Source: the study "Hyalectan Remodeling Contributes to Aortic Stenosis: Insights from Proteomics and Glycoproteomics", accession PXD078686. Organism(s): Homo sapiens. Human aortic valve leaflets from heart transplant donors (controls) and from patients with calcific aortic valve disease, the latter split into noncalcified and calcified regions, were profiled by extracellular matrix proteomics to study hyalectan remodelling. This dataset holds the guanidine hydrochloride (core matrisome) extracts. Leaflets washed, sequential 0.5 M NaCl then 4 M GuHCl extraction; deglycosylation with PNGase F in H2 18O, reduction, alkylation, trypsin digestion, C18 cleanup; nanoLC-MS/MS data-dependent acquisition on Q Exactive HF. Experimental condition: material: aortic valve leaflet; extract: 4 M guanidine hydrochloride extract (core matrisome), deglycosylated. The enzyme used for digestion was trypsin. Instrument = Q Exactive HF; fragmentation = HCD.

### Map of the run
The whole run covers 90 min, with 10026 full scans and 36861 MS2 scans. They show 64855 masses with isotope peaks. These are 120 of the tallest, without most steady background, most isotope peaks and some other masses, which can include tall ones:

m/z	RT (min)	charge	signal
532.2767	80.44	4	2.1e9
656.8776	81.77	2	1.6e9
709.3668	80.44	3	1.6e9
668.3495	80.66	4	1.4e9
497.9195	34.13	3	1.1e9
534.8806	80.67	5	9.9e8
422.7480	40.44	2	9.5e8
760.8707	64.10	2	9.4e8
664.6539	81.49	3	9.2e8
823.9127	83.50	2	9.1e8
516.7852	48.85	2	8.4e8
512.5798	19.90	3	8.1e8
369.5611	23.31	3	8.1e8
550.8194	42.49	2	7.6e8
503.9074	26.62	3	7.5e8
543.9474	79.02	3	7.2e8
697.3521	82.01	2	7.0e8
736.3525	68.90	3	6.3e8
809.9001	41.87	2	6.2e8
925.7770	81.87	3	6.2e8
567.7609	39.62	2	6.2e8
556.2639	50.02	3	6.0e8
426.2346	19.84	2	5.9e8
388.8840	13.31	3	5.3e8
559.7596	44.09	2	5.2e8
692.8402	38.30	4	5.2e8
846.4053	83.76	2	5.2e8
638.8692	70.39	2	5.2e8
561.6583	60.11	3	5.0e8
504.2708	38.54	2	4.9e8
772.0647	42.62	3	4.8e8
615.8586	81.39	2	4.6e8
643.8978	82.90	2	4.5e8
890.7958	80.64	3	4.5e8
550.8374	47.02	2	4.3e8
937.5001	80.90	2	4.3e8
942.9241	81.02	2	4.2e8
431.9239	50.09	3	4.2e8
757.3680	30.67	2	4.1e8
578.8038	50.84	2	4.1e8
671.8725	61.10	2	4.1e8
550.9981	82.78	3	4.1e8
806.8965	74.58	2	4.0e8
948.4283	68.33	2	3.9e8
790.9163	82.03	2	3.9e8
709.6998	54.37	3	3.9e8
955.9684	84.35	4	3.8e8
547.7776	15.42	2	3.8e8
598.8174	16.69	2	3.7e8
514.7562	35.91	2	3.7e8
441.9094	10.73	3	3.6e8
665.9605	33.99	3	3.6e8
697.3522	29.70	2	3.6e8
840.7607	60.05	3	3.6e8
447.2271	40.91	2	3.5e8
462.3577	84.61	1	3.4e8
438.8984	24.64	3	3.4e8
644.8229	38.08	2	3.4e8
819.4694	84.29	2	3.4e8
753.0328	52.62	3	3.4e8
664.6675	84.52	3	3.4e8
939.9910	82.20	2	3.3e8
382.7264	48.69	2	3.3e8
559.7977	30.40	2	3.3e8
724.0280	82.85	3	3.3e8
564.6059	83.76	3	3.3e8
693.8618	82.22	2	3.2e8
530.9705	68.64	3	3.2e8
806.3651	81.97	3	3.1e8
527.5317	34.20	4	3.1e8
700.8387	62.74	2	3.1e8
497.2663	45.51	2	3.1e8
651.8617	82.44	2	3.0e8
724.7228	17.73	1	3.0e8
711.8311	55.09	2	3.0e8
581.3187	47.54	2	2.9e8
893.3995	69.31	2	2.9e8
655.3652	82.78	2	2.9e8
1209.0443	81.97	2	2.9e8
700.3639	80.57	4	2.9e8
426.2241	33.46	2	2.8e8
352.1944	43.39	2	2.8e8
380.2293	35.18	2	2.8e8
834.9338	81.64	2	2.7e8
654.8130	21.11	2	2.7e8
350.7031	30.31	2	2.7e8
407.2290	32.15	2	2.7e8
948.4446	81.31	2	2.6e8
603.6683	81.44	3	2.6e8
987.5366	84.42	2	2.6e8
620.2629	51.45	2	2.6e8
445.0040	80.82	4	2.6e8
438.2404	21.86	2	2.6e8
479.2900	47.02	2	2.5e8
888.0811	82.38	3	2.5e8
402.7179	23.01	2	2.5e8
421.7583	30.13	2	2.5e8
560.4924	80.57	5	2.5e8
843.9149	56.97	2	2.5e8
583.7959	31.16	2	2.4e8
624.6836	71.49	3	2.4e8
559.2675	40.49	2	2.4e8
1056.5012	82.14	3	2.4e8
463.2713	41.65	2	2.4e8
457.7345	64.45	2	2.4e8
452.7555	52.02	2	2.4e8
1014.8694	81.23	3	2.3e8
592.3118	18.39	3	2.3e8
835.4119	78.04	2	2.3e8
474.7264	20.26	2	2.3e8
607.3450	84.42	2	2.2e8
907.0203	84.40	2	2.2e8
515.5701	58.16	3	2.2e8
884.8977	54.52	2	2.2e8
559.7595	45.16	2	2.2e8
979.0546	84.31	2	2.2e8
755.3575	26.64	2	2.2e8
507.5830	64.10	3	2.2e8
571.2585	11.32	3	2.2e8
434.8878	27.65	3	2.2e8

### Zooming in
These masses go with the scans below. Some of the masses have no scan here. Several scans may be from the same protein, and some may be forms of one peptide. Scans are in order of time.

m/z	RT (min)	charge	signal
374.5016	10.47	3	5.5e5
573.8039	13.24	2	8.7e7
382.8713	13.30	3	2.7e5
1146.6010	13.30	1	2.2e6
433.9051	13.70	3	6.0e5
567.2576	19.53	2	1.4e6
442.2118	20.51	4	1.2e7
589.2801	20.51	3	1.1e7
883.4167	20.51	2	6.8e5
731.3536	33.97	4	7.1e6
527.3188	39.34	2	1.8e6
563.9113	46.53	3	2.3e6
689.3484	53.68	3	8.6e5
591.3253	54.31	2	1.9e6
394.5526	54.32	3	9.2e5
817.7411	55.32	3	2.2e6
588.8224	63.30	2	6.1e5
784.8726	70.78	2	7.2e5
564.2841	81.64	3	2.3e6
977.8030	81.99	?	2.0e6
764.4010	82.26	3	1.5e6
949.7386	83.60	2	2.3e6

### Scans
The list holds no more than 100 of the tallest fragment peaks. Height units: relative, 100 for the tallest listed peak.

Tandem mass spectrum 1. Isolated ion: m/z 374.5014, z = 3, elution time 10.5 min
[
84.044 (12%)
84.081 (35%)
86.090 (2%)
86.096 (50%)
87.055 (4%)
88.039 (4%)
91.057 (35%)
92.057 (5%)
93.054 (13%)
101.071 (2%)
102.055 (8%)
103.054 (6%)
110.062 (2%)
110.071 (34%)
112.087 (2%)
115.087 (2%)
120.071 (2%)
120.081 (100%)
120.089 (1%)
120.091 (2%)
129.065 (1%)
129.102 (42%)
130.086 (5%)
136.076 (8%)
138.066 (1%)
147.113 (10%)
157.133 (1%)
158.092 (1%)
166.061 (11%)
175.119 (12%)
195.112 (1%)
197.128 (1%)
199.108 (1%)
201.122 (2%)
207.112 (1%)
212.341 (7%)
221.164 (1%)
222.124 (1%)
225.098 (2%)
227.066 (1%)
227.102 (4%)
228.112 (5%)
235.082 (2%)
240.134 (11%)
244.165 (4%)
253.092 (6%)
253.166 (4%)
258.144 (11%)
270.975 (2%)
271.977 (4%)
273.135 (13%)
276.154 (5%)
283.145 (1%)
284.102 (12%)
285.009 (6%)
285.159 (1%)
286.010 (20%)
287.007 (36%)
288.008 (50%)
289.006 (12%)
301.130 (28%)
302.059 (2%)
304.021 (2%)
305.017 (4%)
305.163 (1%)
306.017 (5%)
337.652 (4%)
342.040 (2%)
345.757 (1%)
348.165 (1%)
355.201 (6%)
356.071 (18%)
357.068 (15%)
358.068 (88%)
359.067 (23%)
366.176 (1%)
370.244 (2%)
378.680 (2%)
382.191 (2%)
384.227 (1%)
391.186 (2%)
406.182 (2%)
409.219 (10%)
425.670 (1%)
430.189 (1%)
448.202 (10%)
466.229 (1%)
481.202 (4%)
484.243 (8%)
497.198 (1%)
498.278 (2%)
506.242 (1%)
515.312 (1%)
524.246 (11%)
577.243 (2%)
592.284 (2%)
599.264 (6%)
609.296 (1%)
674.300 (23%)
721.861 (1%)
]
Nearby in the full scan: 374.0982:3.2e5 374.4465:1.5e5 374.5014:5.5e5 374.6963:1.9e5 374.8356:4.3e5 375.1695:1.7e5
Plausible peptides: unassigned

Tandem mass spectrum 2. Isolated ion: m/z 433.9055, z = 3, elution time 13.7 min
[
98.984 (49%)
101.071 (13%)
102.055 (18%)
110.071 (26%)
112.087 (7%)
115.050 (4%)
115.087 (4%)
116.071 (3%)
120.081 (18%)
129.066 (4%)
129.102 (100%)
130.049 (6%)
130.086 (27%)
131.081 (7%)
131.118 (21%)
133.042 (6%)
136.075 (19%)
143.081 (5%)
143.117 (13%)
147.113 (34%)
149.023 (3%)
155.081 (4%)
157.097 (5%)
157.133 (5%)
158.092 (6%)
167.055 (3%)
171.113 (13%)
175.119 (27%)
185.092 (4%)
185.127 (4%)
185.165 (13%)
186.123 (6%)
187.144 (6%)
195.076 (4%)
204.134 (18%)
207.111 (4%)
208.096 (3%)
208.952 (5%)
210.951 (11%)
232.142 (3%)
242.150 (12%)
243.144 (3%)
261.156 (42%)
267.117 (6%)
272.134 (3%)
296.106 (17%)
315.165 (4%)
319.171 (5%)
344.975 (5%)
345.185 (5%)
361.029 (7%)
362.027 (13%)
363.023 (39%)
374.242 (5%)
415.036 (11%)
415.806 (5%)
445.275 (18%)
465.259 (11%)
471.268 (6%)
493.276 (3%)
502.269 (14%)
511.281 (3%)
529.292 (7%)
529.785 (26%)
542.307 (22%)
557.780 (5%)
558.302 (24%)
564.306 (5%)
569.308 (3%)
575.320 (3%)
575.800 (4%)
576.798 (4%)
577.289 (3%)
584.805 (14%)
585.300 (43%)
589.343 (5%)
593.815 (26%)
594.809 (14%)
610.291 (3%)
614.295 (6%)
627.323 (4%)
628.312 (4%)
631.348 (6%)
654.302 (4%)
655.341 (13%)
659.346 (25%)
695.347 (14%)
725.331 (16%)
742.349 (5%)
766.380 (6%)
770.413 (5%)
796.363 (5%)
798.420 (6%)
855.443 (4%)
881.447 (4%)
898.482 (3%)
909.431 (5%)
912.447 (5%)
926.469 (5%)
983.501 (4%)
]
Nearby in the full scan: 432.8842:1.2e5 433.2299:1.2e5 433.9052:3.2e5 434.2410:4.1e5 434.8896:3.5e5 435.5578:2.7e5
Plausible peptides:
* IQENVRN[+0.9840]AIGGK | more likely than not
* IQEN[+0.9840]VRNAIGGK | less likely
Source protein: Inter-alpha-trypsin inhibitor heavy chain H3 (ITIH3, Q06033)
Peaks accounted for, taking the likeliest candidate: 101.07 = immonium Q, 102.06 = immonium E, 112.09 = immonium R-NH3, 129.10 = y1-H2O, 130.09 = y1-NH3, 131.08 = y3(2+), 147.11 = y1, 186.12 = y2-H2O, 204.13 = y2, 242.15 = b2, 243.14 = y3-H2O, 261.16 = y3, 374.24 = y4, 445.28 = y5, 465.26 = y9(2+), 511.28 = b9-H2O(2+), 529.79 = y10(2+), 584.81 = y11-H2O(2+), 585.30 = y11-NH3(2+), 593.82 = y11(2+), 855.44 = b7, 909.43 = b8-NH3, 926.47 = b8

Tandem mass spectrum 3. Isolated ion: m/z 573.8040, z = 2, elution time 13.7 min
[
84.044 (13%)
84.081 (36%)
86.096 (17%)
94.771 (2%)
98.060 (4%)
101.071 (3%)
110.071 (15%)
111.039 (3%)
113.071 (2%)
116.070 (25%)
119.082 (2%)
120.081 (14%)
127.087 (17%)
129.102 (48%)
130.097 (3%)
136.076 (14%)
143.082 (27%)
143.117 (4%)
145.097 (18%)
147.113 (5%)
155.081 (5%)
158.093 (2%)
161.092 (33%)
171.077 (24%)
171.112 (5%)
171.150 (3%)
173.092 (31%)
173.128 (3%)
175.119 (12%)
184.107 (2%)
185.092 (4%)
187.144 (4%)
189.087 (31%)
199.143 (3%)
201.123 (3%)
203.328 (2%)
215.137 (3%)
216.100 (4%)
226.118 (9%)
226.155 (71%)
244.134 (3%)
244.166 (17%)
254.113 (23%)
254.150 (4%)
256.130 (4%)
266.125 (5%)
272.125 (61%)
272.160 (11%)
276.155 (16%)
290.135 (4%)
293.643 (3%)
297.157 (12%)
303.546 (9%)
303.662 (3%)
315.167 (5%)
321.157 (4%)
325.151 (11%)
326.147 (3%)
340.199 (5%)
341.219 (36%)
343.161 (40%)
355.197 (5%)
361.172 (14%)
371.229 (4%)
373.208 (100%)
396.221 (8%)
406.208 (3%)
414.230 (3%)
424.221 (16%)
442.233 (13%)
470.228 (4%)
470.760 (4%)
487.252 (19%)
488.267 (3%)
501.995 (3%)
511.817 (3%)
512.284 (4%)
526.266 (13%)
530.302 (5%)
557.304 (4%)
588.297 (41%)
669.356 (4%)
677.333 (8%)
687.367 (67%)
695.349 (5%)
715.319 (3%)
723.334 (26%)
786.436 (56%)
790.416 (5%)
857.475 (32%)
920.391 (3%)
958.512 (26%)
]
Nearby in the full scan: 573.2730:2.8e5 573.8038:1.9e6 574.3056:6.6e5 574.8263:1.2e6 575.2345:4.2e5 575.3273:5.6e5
Plausible peptides:
* STTAVVTNPKE | almost certain
Source protein: Transthyretin (TTR, P02766)
Peaks accounted for: 84.04 = immonium E-H2O, 84.08 = immonium K-NH3, 143.12 = AV-CO internal, 145.10 = TA-CO internal, 155.08 = TA-H2O internal, 161.09 = a2, 171.08 = b2-H2O, 171.11 = AV internal, 171.15 = VV-CO internal, 173.09 = TA internal, 173.13 = VT-CO internal, 189.09 = b2, 199.14 = VV internal, 201.12 = VT internal, 216.10 = TN internal, 226.16 = PK internal, 254.15 = TAV-H2O internal, 272.13 = b3-H2O, 272.16 = TAV internal, 276.16 = y2, 290.14 = b3, 297.16 = VTN-H2O internal, 315.17 = VTN internal, 340.20 = NPK internal, 343.16 = b4-H2O, 355.20 = y3-H2O, 361.17 = b4, 371.23 = TAVV internal, 373.21 = y3, 442.23 = b5-H2O, 470.23 = y4-NH3, 470.76 = y9-H2O(2+), 487.25 = y4, 588.30 = y5, 669.36 = y6-H2O, 687.37 = y6, 786.44 = y7, 857.48 = y8, 958.51 = y9

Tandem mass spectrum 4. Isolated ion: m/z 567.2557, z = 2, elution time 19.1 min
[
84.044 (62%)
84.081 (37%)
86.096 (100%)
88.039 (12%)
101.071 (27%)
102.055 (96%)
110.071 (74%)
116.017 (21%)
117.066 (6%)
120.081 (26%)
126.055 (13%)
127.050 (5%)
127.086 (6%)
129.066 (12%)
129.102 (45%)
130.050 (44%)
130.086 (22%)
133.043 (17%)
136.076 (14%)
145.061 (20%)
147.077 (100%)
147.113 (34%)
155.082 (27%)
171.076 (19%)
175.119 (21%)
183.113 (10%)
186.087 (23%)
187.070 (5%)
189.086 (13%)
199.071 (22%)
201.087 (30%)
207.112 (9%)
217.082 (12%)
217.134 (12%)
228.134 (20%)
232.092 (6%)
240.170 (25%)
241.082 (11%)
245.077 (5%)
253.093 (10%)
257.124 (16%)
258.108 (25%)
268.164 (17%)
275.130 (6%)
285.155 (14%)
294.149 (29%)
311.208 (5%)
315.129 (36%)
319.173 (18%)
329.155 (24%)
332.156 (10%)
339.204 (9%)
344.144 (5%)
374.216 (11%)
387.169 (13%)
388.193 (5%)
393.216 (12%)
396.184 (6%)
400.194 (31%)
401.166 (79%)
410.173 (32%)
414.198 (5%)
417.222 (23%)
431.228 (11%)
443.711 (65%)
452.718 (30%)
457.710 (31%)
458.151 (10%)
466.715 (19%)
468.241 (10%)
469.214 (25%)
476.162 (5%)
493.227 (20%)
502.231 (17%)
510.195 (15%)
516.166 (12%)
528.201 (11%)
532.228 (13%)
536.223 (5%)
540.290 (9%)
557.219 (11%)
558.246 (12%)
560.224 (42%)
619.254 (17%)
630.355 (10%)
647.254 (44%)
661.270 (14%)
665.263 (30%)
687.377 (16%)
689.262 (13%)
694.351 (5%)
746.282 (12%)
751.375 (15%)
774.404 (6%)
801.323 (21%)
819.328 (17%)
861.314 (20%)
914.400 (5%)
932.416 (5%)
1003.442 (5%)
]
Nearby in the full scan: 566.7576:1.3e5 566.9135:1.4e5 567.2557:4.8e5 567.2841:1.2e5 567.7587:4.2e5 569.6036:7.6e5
Plausible peptides:
* SGSDEVQVGQQ | highly likely
Source protein: Complement C3 (C3, P01024)
Peaks accounted for: 84.04 = immonium E-H2O, 88.04 = immonium D, 101.07 = immonium Q, 102.06 = immonium E, 117.07 = a2, 127.05 = b2-H2O, 129.07 = y1-H2O, 130.05 = y1-NH3, 145.06 = b2, 147.08 = y1, 232.09 = b3, 257.12 = y2-H2O, 258.11 = y2-NH3, 315.13 = y3-NH3, 332.16 = y3, 414.20 = y4-NH3, 431.23 = y4, 458.15 = b5-H2O, 476.16 = b5, 557.22 = b6-H2O, 558.25 = precursor-H2O(2+)

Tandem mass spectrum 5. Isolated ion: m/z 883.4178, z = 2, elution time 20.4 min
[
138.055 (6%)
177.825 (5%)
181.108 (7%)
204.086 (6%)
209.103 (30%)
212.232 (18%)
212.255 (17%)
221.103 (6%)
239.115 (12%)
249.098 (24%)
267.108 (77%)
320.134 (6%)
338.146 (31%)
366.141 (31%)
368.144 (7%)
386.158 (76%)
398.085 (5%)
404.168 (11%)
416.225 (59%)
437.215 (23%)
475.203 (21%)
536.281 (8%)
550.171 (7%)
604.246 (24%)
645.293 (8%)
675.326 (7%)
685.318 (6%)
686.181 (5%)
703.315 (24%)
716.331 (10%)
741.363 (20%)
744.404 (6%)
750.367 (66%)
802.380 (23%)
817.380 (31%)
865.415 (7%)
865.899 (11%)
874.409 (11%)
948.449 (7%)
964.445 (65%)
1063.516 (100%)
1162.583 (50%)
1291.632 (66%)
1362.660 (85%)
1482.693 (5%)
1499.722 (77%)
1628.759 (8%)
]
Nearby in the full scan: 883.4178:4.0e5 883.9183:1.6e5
Plausible peptides:
* HEHAEVVFTANDSGPR | almost certain
Source protein: Transthyretin (TTR, P02766)
Peaks accounted for: 181.11 = HA-CO internal, 209.10 = HA internal, 239.12 = a2, 249.10 = b2-H2O, 267.11 = b2, 320.13 = EHA-H2O internal, 338.15 = EHA internal, 386.16 = b3-H2O, 404.17 = b3, 416.23 = y4, 437.22 = HAEV internal, 475.20 = b4, 604.25 = b5, 645.29 = y6, 703.32 = b6, 716.33 = y7, 741.36 = y14-H2O(2+), 750.37 = y14(2+), 802.38 = b7, 817.38 = y8, 874.41 = precursor-H2O(2+), 964.45 = y9, 1063.52 = y10, 1162.58 = y11, 1291.63 = y12, 1362.66 = y13, 1482.69 = y14-NH3, 1499.72 = y14, 1628.76 = y15

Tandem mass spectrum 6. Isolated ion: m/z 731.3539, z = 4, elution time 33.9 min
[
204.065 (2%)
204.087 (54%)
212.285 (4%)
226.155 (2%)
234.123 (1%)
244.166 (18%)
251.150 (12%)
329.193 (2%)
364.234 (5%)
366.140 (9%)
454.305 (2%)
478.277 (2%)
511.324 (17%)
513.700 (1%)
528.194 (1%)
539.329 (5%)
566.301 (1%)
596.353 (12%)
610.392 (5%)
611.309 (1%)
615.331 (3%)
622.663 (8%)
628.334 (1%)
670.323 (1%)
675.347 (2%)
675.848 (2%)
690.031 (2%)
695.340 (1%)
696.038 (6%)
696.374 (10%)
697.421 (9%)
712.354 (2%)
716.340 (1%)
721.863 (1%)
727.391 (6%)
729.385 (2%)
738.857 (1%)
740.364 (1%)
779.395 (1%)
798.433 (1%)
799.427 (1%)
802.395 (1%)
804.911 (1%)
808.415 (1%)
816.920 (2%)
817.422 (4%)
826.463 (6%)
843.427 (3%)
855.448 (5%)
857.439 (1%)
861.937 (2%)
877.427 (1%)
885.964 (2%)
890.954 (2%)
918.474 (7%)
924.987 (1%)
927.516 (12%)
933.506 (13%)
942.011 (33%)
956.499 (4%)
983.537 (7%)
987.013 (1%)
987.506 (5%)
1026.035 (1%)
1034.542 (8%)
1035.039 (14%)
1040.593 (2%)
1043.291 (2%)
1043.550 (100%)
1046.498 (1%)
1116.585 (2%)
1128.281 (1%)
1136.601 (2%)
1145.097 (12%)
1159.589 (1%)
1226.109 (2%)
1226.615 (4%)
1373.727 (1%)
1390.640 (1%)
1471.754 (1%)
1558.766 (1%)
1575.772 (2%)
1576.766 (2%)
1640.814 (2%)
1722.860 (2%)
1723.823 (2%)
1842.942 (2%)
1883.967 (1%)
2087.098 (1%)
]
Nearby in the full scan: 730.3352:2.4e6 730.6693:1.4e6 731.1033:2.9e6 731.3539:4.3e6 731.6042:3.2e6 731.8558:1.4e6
Plausible peptides:
* LHINHNN[+1038.3751]LTESVGPLPK at M+1 | highly likely
Source protein: Lumican (LUM, P51884)
Peaks accounted for: 204.09 = ox HexNAc, 226.16 = y2-H2O, 244.17 = y2, 251.15 = b2, 364.23 = b3, 366.14 = ox HexHexNAc, 454.31 = y4, 478.28 = b4, 511.32 = y5, 528.19 = ox Hex2HexNAc, 610.39 = y6, 615.33 = b5, 628.33 = Y0(3+), 696.04 = Y1(3+), 696.37 = Y1(3+) isotope, 697.42 = y7, 712.35 = b6-NH3, 729.39 = b6, 808.42 = y15-NH3(2+), 826.46 = y8, 843.43 = b7, 927.52 = y9, 942.01 = Y0(2+), 956.50 = b8, 1040.59 = y10, 1043.55 = Y1(2+), 1116.59 = Y1+Fuc(2+), 1145.10 = Y2(2+), 1226.11 = Y3(2+), 1226.62 = Y3(2+) isotope

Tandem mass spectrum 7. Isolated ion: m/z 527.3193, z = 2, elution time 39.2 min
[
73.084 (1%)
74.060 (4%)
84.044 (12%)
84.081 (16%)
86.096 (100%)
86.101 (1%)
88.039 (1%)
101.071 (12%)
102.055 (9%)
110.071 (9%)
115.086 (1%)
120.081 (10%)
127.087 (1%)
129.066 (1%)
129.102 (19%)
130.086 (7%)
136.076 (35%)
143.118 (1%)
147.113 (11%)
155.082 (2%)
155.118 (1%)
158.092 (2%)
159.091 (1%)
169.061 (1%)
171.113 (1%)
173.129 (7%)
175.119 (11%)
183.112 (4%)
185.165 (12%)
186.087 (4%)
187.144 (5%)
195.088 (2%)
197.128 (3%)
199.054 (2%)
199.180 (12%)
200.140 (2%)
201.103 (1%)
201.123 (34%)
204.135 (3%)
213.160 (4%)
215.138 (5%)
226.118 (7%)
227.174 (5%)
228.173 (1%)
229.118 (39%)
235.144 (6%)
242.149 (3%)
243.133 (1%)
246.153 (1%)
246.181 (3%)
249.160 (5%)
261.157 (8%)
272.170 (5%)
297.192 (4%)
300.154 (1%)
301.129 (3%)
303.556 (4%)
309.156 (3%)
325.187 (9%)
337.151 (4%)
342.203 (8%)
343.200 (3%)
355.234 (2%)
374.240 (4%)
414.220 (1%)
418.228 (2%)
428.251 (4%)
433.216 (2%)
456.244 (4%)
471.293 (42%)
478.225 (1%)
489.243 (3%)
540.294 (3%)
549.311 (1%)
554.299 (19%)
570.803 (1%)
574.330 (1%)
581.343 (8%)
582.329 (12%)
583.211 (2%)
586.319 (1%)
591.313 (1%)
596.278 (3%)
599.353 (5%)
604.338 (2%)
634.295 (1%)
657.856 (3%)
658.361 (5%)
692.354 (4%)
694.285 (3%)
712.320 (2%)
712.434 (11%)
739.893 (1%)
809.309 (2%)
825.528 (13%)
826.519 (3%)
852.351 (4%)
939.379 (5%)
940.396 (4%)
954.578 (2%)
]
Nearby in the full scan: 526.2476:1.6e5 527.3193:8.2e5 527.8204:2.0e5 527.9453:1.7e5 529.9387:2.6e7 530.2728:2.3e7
Plausible peptides:
* VELIQPGAVK | almost certain
Source protein: Complement C3 (C3, P01024)
Peaks accounted for: 84.04 = immonium E-H2O, 84.08 = immonium K-NH3, 86.10 = immonium L/I, 101.07 = immonium Q, 102.06 = immonium E, 127.09 = PG-CO internal, 129.07 = GA internal, 129.10 = y1-H2O, 130.09 = y1-NH3, 143.12 = AV-CO internal, 147.11 = y1, 155.08 = PG internal, 171.11 = AV internal, 199.18 = LI-CO internal, 201.12 = a2, 215.14 = EL-CO internal, 226.12 = QP internal, 227.17 = LI internal, 228.17 = y2-H2O, 229.12 = b2, 242.15 = IQ internal, 243.13 = EL internal, 246.18 = y2, 325.19 = PGAV internal, 342.20 = b3, 355.23 = LIQ internal, 374.24 = y4, 471.29 = y5, 582.33 = y6-NH3, 599.35 = y6, 712.43 = y7, 825.53 = y8

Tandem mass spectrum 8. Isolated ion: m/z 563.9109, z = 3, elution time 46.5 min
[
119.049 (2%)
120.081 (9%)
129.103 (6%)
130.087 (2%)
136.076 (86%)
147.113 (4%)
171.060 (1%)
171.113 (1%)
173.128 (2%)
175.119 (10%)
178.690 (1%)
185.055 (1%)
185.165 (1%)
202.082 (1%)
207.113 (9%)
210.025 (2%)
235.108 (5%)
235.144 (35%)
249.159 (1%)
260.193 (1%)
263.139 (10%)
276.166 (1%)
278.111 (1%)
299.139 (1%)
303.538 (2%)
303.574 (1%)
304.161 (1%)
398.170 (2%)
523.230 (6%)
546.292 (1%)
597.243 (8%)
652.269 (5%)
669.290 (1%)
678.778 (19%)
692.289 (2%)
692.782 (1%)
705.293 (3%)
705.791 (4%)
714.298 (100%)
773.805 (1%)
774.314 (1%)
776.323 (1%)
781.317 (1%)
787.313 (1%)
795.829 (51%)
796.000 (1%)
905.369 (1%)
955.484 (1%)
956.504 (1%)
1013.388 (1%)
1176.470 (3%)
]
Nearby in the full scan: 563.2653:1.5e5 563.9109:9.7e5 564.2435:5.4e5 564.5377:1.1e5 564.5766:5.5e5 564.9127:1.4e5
Plausible peptides:
* VYAYYNLEESC[+57.0215]TR + a sodium ion in place of a proton (+21.982 Da) (site open) | highly likely
Source protein: Complement C3 (C3, P01024)
Peaks accounted for: 136.08 = immonium Y, 175.12 = y1, 207.11 = YA-CO internal, 235.11 = YA internal, 235.14 = a2, 263.14 = b2, 276.17 = y2, 278.11 = YN internal, 398.17 = YAY internal, 523.23 = y4, 597.24 = y9(2+), 652.27 = y5, 678.78 = y10(2+), 705.29 = y11-H2O(2+), 705.79 = y11-H2O(2+) isotope, 714.30 = y11(2+), 787.31 = y12-NH3(2+), 795.83 = y12(2+), 1013.39 = y8-NH3, 1176.47 = y9-NH3

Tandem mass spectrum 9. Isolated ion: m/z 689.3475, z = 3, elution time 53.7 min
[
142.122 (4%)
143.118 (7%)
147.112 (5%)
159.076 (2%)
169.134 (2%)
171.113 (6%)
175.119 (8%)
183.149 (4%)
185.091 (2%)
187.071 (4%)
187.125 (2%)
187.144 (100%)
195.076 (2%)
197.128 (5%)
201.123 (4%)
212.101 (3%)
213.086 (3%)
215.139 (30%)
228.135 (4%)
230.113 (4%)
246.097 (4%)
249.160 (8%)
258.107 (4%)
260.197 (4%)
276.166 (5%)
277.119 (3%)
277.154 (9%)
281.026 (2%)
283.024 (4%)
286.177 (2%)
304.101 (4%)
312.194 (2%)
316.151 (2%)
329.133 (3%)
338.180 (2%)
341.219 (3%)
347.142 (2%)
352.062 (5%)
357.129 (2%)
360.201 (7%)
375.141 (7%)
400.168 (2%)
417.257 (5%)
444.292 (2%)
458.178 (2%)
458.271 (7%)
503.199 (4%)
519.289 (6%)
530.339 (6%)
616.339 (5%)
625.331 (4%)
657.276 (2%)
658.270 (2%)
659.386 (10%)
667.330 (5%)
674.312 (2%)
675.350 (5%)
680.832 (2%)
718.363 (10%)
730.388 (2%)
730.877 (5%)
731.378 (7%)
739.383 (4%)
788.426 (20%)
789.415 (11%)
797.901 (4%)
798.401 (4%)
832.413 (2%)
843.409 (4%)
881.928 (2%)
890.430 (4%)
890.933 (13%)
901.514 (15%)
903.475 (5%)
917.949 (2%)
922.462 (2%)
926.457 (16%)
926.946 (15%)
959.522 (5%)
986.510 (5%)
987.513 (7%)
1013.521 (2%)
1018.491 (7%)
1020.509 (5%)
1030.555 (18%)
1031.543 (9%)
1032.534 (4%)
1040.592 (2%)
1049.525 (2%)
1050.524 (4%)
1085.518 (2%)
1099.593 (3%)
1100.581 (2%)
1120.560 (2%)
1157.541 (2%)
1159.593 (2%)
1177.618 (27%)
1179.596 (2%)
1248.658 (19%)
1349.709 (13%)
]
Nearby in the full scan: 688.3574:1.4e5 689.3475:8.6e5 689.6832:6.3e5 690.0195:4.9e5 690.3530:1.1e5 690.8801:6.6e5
Plausible peptides:
* TLAGEN[+0.9840]QTAFEIEELNRK at M+2 | highly likely
Source protein: Laminin subunit gamma-1 (LAMC1, P11047)
Peaks accounted for: 147.11 = y1, 159.08 = GE-CO internal, 187.07 = GE internal, 187.14 = a2, 197.13 = b2-H2O, 212.10 = QT-H2O internal, 215.14 = b2, 228.14 = LN internal, 230.11 = QT internal, 258.11 = AGE internal, 277.12 = FE internal, 286.18 = b3, 417.26 = y3, 530.34 = y4, 659.39 = y5, 675.35 = y11(2+), 730.39 = y12-H2O(2+), 730.88 = y12-NH3(2+), 731.38 = y12-NH3(2+) isotope, 739.38 = y12(2+), 788.43 = y6, 901.51 = y7, 1013.52 = y8-NH3, 1030.56 = y8, 1159.59 = y9-H2O, 1177.62 = y9, 1248.66 = y10, 1349.71 = y11

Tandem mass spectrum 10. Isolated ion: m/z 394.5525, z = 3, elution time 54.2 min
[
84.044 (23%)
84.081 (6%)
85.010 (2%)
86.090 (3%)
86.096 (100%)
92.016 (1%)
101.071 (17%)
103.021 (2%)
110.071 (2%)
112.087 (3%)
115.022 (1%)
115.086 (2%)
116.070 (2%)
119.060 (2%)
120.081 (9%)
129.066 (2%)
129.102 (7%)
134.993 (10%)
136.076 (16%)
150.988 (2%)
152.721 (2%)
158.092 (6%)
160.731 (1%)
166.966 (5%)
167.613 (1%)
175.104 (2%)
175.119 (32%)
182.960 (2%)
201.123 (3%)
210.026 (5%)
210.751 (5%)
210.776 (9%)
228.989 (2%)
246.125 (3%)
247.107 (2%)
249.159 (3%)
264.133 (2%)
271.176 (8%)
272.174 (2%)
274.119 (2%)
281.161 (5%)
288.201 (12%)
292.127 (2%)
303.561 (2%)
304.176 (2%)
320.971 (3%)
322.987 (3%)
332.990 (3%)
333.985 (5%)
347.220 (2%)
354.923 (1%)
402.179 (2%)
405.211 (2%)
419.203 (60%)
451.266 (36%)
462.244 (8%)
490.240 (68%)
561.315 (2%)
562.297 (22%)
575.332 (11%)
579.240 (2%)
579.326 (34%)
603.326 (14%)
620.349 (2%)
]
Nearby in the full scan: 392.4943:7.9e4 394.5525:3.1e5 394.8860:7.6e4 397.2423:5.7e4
Plausible peptides:
* RFN[+0.9840]ALQYLR | highly likely
Source protein: Lumican (LUM, P51884)
Peaks accounted for: 84.04 = immonium Q-NH3, 86.10 = immonium L/I, 101.07 = immonium Q, 112.09 = immonium R-NH3, 120.08 = immonium F, 136.08 = immonium Y, 158.09 = y1-NH3, 175.12 = y1, 264.13 = QY-CO internal, 271.18 = y2-NH3, 288.20 = y2, 292.13 = QY internal, 304.18 = b2, 402.18 = b3-NH3, 405.21 = LQY internal, 419.20 = b3, 451.27 = y3, 462.24 = a4, 490.24 = b4, 561.32 = y4-H2O, 562.30 = y4-NH3, 575.33 = a5, 579.33 = y4, 603.33 = b5

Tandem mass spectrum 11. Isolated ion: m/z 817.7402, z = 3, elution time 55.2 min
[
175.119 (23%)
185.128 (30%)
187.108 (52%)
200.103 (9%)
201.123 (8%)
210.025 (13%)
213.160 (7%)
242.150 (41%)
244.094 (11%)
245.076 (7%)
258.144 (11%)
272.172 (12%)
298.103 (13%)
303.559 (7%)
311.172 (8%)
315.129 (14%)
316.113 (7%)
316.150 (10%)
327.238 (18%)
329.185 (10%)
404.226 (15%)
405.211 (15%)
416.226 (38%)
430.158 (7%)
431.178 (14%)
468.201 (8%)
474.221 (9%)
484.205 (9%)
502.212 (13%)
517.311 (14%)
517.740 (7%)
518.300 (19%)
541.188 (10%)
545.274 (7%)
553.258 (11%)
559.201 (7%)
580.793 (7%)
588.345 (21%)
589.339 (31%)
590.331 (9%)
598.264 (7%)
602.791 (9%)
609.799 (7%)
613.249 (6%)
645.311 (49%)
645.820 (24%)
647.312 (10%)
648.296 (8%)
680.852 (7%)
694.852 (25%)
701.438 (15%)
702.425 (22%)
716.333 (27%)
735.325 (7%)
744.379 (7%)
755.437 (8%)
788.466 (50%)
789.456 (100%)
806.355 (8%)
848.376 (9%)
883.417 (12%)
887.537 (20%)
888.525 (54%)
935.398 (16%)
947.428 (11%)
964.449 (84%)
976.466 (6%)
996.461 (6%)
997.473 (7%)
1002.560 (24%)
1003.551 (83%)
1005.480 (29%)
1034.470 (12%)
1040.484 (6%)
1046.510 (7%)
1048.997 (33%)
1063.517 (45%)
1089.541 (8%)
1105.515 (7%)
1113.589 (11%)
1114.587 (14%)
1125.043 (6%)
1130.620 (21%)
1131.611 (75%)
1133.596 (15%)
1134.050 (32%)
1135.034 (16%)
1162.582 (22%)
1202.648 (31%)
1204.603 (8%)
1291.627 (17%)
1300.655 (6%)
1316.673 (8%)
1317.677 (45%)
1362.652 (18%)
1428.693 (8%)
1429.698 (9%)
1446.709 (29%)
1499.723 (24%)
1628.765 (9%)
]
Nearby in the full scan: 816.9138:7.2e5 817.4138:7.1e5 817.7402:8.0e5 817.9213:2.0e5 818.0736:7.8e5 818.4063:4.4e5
Relative to scan 5, this peptide measures about 685.38 Da heavier. Recurring here: scan 5's y7, y9, y10, y11, y12, y13, y14 and y15. Shifted by that mass: scan 5's b3 to 1089.54 (b10 here).
Plausible peptides:
* ALGISPFHEHAEVVFTANDSGPR | almost certain
Source protein: Transthyretin (TTR, P02766)
Peaks accounted for: 175.12 = y1, 185.13 = b2, 200.10 = y4-NH3(2+), 242.15 = b3, 258.14 = GIS internal, 272.17 = y2, 416.23 = y4, 474.22 = y9-NH3(2+), 545.27 = b10(2+), 580.79 = b11(2+), 645.31 = b12(2+), 694.85 = b13(2+), 716.33 = y7, 744.38 = b14(2+), 883.42 = y16(2+), 947.43 = y9-NH3, 964.45 = y9, 996.46 = y18-H2O(2+), 1005.48 = y18(2+), 1040.48 = y19-NH3(2+), 1049.00 = y19(2+), 1063.52 = y10, 1089.54 = b10, 1125.04 = y21-H2O(2+), 1134.05 = y21(2+), 1162.58 = y11, 1291.63 = y12, 1362.65 = y13, 1499.72 = y14, 1628.77 = y15

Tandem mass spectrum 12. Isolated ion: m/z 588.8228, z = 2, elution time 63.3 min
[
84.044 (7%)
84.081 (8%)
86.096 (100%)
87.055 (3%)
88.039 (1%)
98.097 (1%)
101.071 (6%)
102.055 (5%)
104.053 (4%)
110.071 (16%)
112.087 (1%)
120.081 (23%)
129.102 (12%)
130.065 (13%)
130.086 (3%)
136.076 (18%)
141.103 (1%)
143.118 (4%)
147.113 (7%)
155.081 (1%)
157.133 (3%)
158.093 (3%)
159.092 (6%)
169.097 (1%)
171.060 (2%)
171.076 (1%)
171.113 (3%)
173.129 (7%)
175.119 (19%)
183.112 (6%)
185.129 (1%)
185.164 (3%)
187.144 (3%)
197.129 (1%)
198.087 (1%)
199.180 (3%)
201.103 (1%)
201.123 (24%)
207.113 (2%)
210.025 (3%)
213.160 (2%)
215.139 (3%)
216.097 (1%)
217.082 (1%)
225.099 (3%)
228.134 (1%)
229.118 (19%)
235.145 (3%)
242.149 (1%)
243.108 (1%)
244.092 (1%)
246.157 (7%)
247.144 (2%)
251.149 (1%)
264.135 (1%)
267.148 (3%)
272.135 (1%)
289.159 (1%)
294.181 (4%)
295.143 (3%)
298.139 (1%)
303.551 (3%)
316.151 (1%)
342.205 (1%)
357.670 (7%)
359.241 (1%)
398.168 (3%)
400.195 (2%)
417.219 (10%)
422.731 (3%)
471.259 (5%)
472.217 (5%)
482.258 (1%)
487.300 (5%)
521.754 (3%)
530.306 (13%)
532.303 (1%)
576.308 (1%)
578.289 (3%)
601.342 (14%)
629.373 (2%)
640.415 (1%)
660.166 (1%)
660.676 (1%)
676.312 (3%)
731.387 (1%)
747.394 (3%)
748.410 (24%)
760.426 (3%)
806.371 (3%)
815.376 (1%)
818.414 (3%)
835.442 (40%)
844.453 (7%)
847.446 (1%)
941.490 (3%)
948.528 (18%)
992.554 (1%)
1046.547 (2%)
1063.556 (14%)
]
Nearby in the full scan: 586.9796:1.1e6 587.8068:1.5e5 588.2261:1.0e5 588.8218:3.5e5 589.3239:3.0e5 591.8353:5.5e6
Plausible peptides:
* LDLSFNQIAR | almost certain
Source protein: Lumican (LUM, P51884)
Peaks accounted for: 84.04 = immonium Q-NH3, 86.10 = immonium L/I, 87.06 = immonium N, 88.04 = immonium D, 101.07 = immonium Q, 112.09 = immonium R-NH3, 120.08 = immonium F, 157.13 = IA-CO internal, 158.09 = y1-NH3, 175.12 = y1, 185.13 = IA internal, 201.12 = a2, 229.12 = b2, 242.15 = QI internal, 243.11 = NQ internal, 246.16 = y2, 298.14 = DLS-H2O internal, 316.15 = DLS internal, 342.21 = b3, 359.24 = y3, 487.30 = y4, 576.31 = b5, 601.34 = y5, 731.39 = y6-NH3, 748.41 = y6, 818.41 = b7, 835.44 = y7, 948.53 = y8, 1063.56 = y9

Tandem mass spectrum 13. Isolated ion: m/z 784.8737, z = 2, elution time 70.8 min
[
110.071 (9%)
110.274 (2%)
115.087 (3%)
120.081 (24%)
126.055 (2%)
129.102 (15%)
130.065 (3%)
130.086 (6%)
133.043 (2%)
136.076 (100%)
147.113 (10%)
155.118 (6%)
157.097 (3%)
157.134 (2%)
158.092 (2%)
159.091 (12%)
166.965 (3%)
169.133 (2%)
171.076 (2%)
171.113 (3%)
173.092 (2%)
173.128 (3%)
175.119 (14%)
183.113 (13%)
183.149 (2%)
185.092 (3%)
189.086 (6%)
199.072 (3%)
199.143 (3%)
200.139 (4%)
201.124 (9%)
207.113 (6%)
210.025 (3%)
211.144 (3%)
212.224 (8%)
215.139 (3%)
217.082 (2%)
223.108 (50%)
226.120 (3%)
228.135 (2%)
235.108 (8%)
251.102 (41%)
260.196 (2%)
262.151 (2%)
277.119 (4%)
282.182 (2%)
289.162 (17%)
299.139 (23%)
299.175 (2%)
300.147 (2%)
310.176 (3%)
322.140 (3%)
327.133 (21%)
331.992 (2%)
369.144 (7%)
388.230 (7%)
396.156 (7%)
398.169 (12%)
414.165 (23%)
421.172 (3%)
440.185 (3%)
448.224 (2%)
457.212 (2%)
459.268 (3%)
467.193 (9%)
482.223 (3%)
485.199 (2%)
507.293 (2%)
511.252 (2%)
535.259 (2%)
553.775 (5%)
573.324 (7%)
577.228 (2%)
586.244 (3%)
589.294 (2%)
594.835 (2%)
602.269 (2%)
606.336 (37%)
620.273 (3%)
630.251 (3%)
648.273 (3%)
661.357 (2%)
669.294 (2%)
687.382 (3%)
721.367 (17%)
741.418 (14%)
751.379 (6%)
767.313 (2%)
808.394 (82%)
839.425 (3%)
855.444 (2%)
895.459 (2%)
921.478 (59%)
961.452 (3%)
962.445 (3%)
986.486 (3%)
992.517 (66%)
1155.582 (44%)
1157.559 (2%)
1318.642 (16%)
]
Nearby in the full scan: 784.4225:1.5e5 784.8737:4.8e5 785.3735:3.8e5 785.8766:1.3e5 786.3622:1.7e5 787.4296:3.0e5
Plausible peptides:
* SYYYAISDFAVGGR | almost certain
Source protein: Laminin subunit gamma-1 (LAMC1, P11047)
Peaks accounted for: 120.08 = immonium F, 129.10 = VG-CO internal, 136.08 = immonium Y, 157.10 = VG internal, 158.09 = y1-NH3, 171.11 = AV internal, 173.13 = IS-CO internal, 175.12 = y1, 183.11 = IS-H2O internal, 201.12 = IS internal, 207.11 = YA-CO internal, 223.11 = a2, 228.14 = AVG internal, 235.11 = YA internal, 251.10 = b2, 289.16 = y3, 299.14 = YY-CO internal, 327.13 = YY internal, 388.23 = y4, 396.16 = b3-H2O, 398.17 = YYA internal, 414.17 = b3, 421.17 = SDFA internal, 459.27 = y5, 511.25 = YYAI internal, 577.23 = b4, 606.34 = y6, 620.27 = a5, 630.25 = b5-H2O, 648.27 = b5, 721.37 = y7, 808.39 = y8, 921.48 = y9, 992.52 = y10, 1155.58 = y11, 1318.64 = y12

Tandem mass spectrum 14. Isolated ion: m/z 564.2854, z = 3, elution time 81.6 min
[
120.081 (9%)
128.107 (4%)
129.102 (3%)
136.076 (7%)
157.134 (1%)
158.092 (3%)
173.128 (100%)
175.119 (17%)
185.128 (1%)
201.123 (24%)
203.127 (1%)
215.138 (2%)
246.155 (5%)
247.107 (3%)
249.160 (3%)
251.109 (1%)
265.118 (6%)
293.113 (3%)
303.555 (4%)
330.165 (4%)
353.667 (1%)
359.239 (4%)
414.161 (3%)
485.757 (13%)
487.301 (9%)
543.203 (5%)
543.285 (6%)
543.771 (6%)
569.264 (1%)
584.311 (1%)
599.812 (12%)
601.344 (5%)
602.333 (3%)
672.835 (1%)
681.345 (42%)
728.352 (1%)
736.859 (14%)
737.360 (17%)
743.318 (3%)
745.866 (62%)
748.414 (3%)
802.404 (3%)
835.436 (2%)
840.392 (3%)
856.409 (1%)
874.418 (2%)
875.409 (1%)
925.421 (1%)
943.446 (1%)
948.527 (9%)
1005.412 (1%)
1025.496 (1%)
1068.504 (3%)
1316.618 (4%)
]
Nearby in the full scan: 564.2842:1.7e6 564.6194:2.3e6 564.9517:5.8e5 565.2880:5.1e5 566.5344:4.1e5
Against scan 12, the neutral mass is about 514.20 Da heavier. The peaks in common include that scan's y1, y2, y3, y4, y5, y6, y7 and y8. Moved by the same mass: that scan's b2 to 743.32 (b6 here), b3 to 856.41 (b7 here).
Plausible peptides:
* SLEYLDLSFNQIAR plus a sodium ion in place of a proton (+21.982 Da), site not determined | highly likely
Source protein: Lumican (LUM, P51884)
Peaks accounted for: 120.08 = immonium F, 136.08 = immonium Y, 157.13 = IA-CO internal, 158.09 = y1-NH3, 173.13 = a2, 175.12 = y1, 185.13 = IA internal, 201.12 = b2, 246.16 = y2, 265.12 = EY-CO internal, 293.11 = EY internal, 330.17 = b3, 359.24 = y3, 414.16 = YLD[+21.9819] internal, 487.30 = y4, 543.20 = EYLD[+21.9819] internal, 584.31 = y5-NH3, 599.81 = y10(2+), 601.34 = y5, 672.84 = y11-NH3(2+), 681.35 = y11(2+), 736.86 = y12-H2O(2+), 737.36 = y12-NH3(2+), 743.32 = b6, 745.87 = y12(2+), 748.41 = y6, 802.40 = y13(2+), 835.44 = y7, 856.41 = b7, 925.42 = b8-H2O, 943.45 = b8, 948.53 = y8, 1068.50 = y9-NH3

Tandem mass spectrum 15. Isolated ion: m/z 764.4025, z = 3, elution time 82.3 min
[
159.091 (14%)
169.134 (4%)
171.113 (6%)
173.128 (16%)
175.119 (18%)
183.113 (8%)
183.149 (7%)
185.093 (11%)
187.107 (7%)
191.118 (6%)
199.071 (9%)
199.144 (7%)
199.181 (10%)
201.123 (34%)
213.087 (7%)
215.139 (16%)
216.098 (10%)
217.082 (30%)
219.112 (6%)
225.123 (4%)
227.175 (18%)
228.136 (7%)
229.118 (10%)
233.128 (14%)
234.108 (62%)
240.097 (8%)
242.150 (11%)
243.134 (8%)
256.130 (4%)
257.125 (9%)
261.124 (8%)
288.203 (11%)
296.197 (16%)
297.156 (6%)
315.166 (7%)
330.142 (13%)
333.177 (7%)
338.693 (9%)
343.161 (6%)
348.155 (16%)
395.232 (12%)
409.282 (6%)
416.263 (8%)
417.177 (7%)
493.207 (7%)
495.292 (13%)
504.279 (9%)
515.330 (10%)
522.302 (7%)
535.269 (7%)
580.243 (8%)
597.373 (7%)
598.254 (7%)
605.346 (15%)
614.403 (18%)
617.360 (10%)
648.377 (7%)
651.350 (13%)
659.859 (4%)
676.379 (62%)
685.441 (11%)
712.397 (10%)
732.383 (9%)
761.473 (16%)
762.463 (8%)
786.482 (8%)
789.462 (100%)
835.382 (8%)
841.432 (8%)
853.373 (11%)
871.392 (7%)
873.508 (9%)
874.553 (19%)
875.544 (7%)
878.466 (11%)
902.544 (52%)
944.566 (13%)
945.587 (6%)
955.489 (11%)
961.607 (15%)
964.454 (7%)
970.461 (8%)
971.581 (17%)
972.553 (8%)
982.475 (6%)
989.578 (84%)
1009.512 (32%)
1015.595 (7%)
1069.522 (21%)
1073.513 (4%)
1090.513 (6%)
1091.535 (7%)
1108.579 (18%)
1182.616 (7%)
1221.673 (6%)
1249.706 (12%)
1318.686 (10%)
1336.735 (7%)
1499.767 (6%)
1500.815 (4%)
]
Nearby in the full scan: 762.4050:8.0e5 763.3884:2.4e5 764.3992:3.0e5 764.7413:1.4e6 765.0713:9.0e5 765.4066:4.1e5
Plausible peptides:
* RYTIAALLSPYSYSTTAVVTN | almost certain
Source protein: Transthyretin (TTR, P02766)
Peaks accounted for: 216.10 = y2-H2O, 217.08 = y2-NH3, 234.11 = y2, 315.17 = y3-H2O, 330.14 = SPY-H2O internal, 333.18 = y3, 338.69 = b6(2+), 348.16 = SPY internal, 395.23 = b7(2+), 495.29 = b9(2+), 598.25 = PYSYS internal, 605.35 = b5, 659.86 = b12-H2O(2+), 676.38 = b6, 789.46 = b7, 874.55 = a8, 902.54 = b8, 971.58 = b9-H2O, 972.55 = b9-NH3, 989.58 = b9, 1249.71 = b11, 1336.74 = b12

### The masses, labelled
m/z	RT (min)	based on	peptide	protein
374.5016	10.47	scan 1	not assigned	-
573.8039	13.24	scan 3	STTAVVTNPKE	TTR
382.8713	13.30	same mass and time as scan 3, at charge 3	STTAVVTNPKE	TTR
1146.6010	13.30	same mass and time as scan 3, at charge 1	STTAVVTNPKE	TTR
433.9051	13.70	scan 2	IQENVRN[+0.9840]AIGGK (site uncertain)	ITIH3
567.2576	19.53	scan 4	SGSDEVQVGQQ	C3
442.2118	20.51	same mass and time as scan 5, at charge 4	HEHAEVVFTANDSGPR	TTR
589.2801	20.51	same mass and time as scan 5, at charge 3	HEHAEVVFTANDSGPR	TTR
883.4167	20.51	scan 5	HEHAEVVFTANDSGPR	TTR
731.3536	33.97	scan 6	LHINHNN[+1038.3751]LTESVGPLPK at M+1	LUM
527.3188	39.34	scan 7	VELIQPGAVK	C3
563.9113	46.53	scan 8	VYAYYNLEESC[+57.0215]TR with a sodium ion in place of a proton (+21.982 Da) (unlocalised)	C3
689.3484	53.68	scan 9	TLAGEN[+0.9840]QTAFEIEELNRK at M+2	LAMC1
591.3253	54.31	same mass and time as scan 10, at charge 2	RFN[+0.9840]ALQYLR	LUM
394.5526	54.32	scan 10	RFN[+0.9840]ALQYLR	LUM
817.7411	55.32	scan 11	ALGISPFHEHAEVVFTANDSGPR	TTR
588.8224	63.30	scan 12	LDLSFNQIAR	LUM
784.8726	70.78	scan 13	SYYYAISDFAVGGR	LAMC1
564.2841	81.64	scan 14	SLEYLDLSFNQIAR with a sodium ion in place of a proton (+21.982 Da); the site is not settled	LUM
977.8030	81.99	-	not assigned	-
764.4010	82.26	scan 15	RYTIAALLSPYSYSTTAVVTN	TTR
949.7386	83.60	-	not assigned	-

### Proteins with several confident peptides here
- Scans 3, 5, 11 and 15: 4 peptides of Transthyretin (TTR, P02766). These scans cover residues 101-147 of its 147 residues.
- Scans 4, 7 and 8: 3 peptides of Complement C3 (C3, P01024). These scans cover residues 1469-1491 and 1571-1581 of its 1663 residues.
- Scans 6, 10, 12 and 14: 4 peptides of Lumican (LUM, P51884). These scans cover residues 121-137, 185-198 and 227-235 of its 338 residues.
- Scans 9 and 13: 2 peptides of Laminin subunit gamma-1 (LAMC1, P11047). These scans cover residues 272-285 and 1218-1235 of its 1609 residues.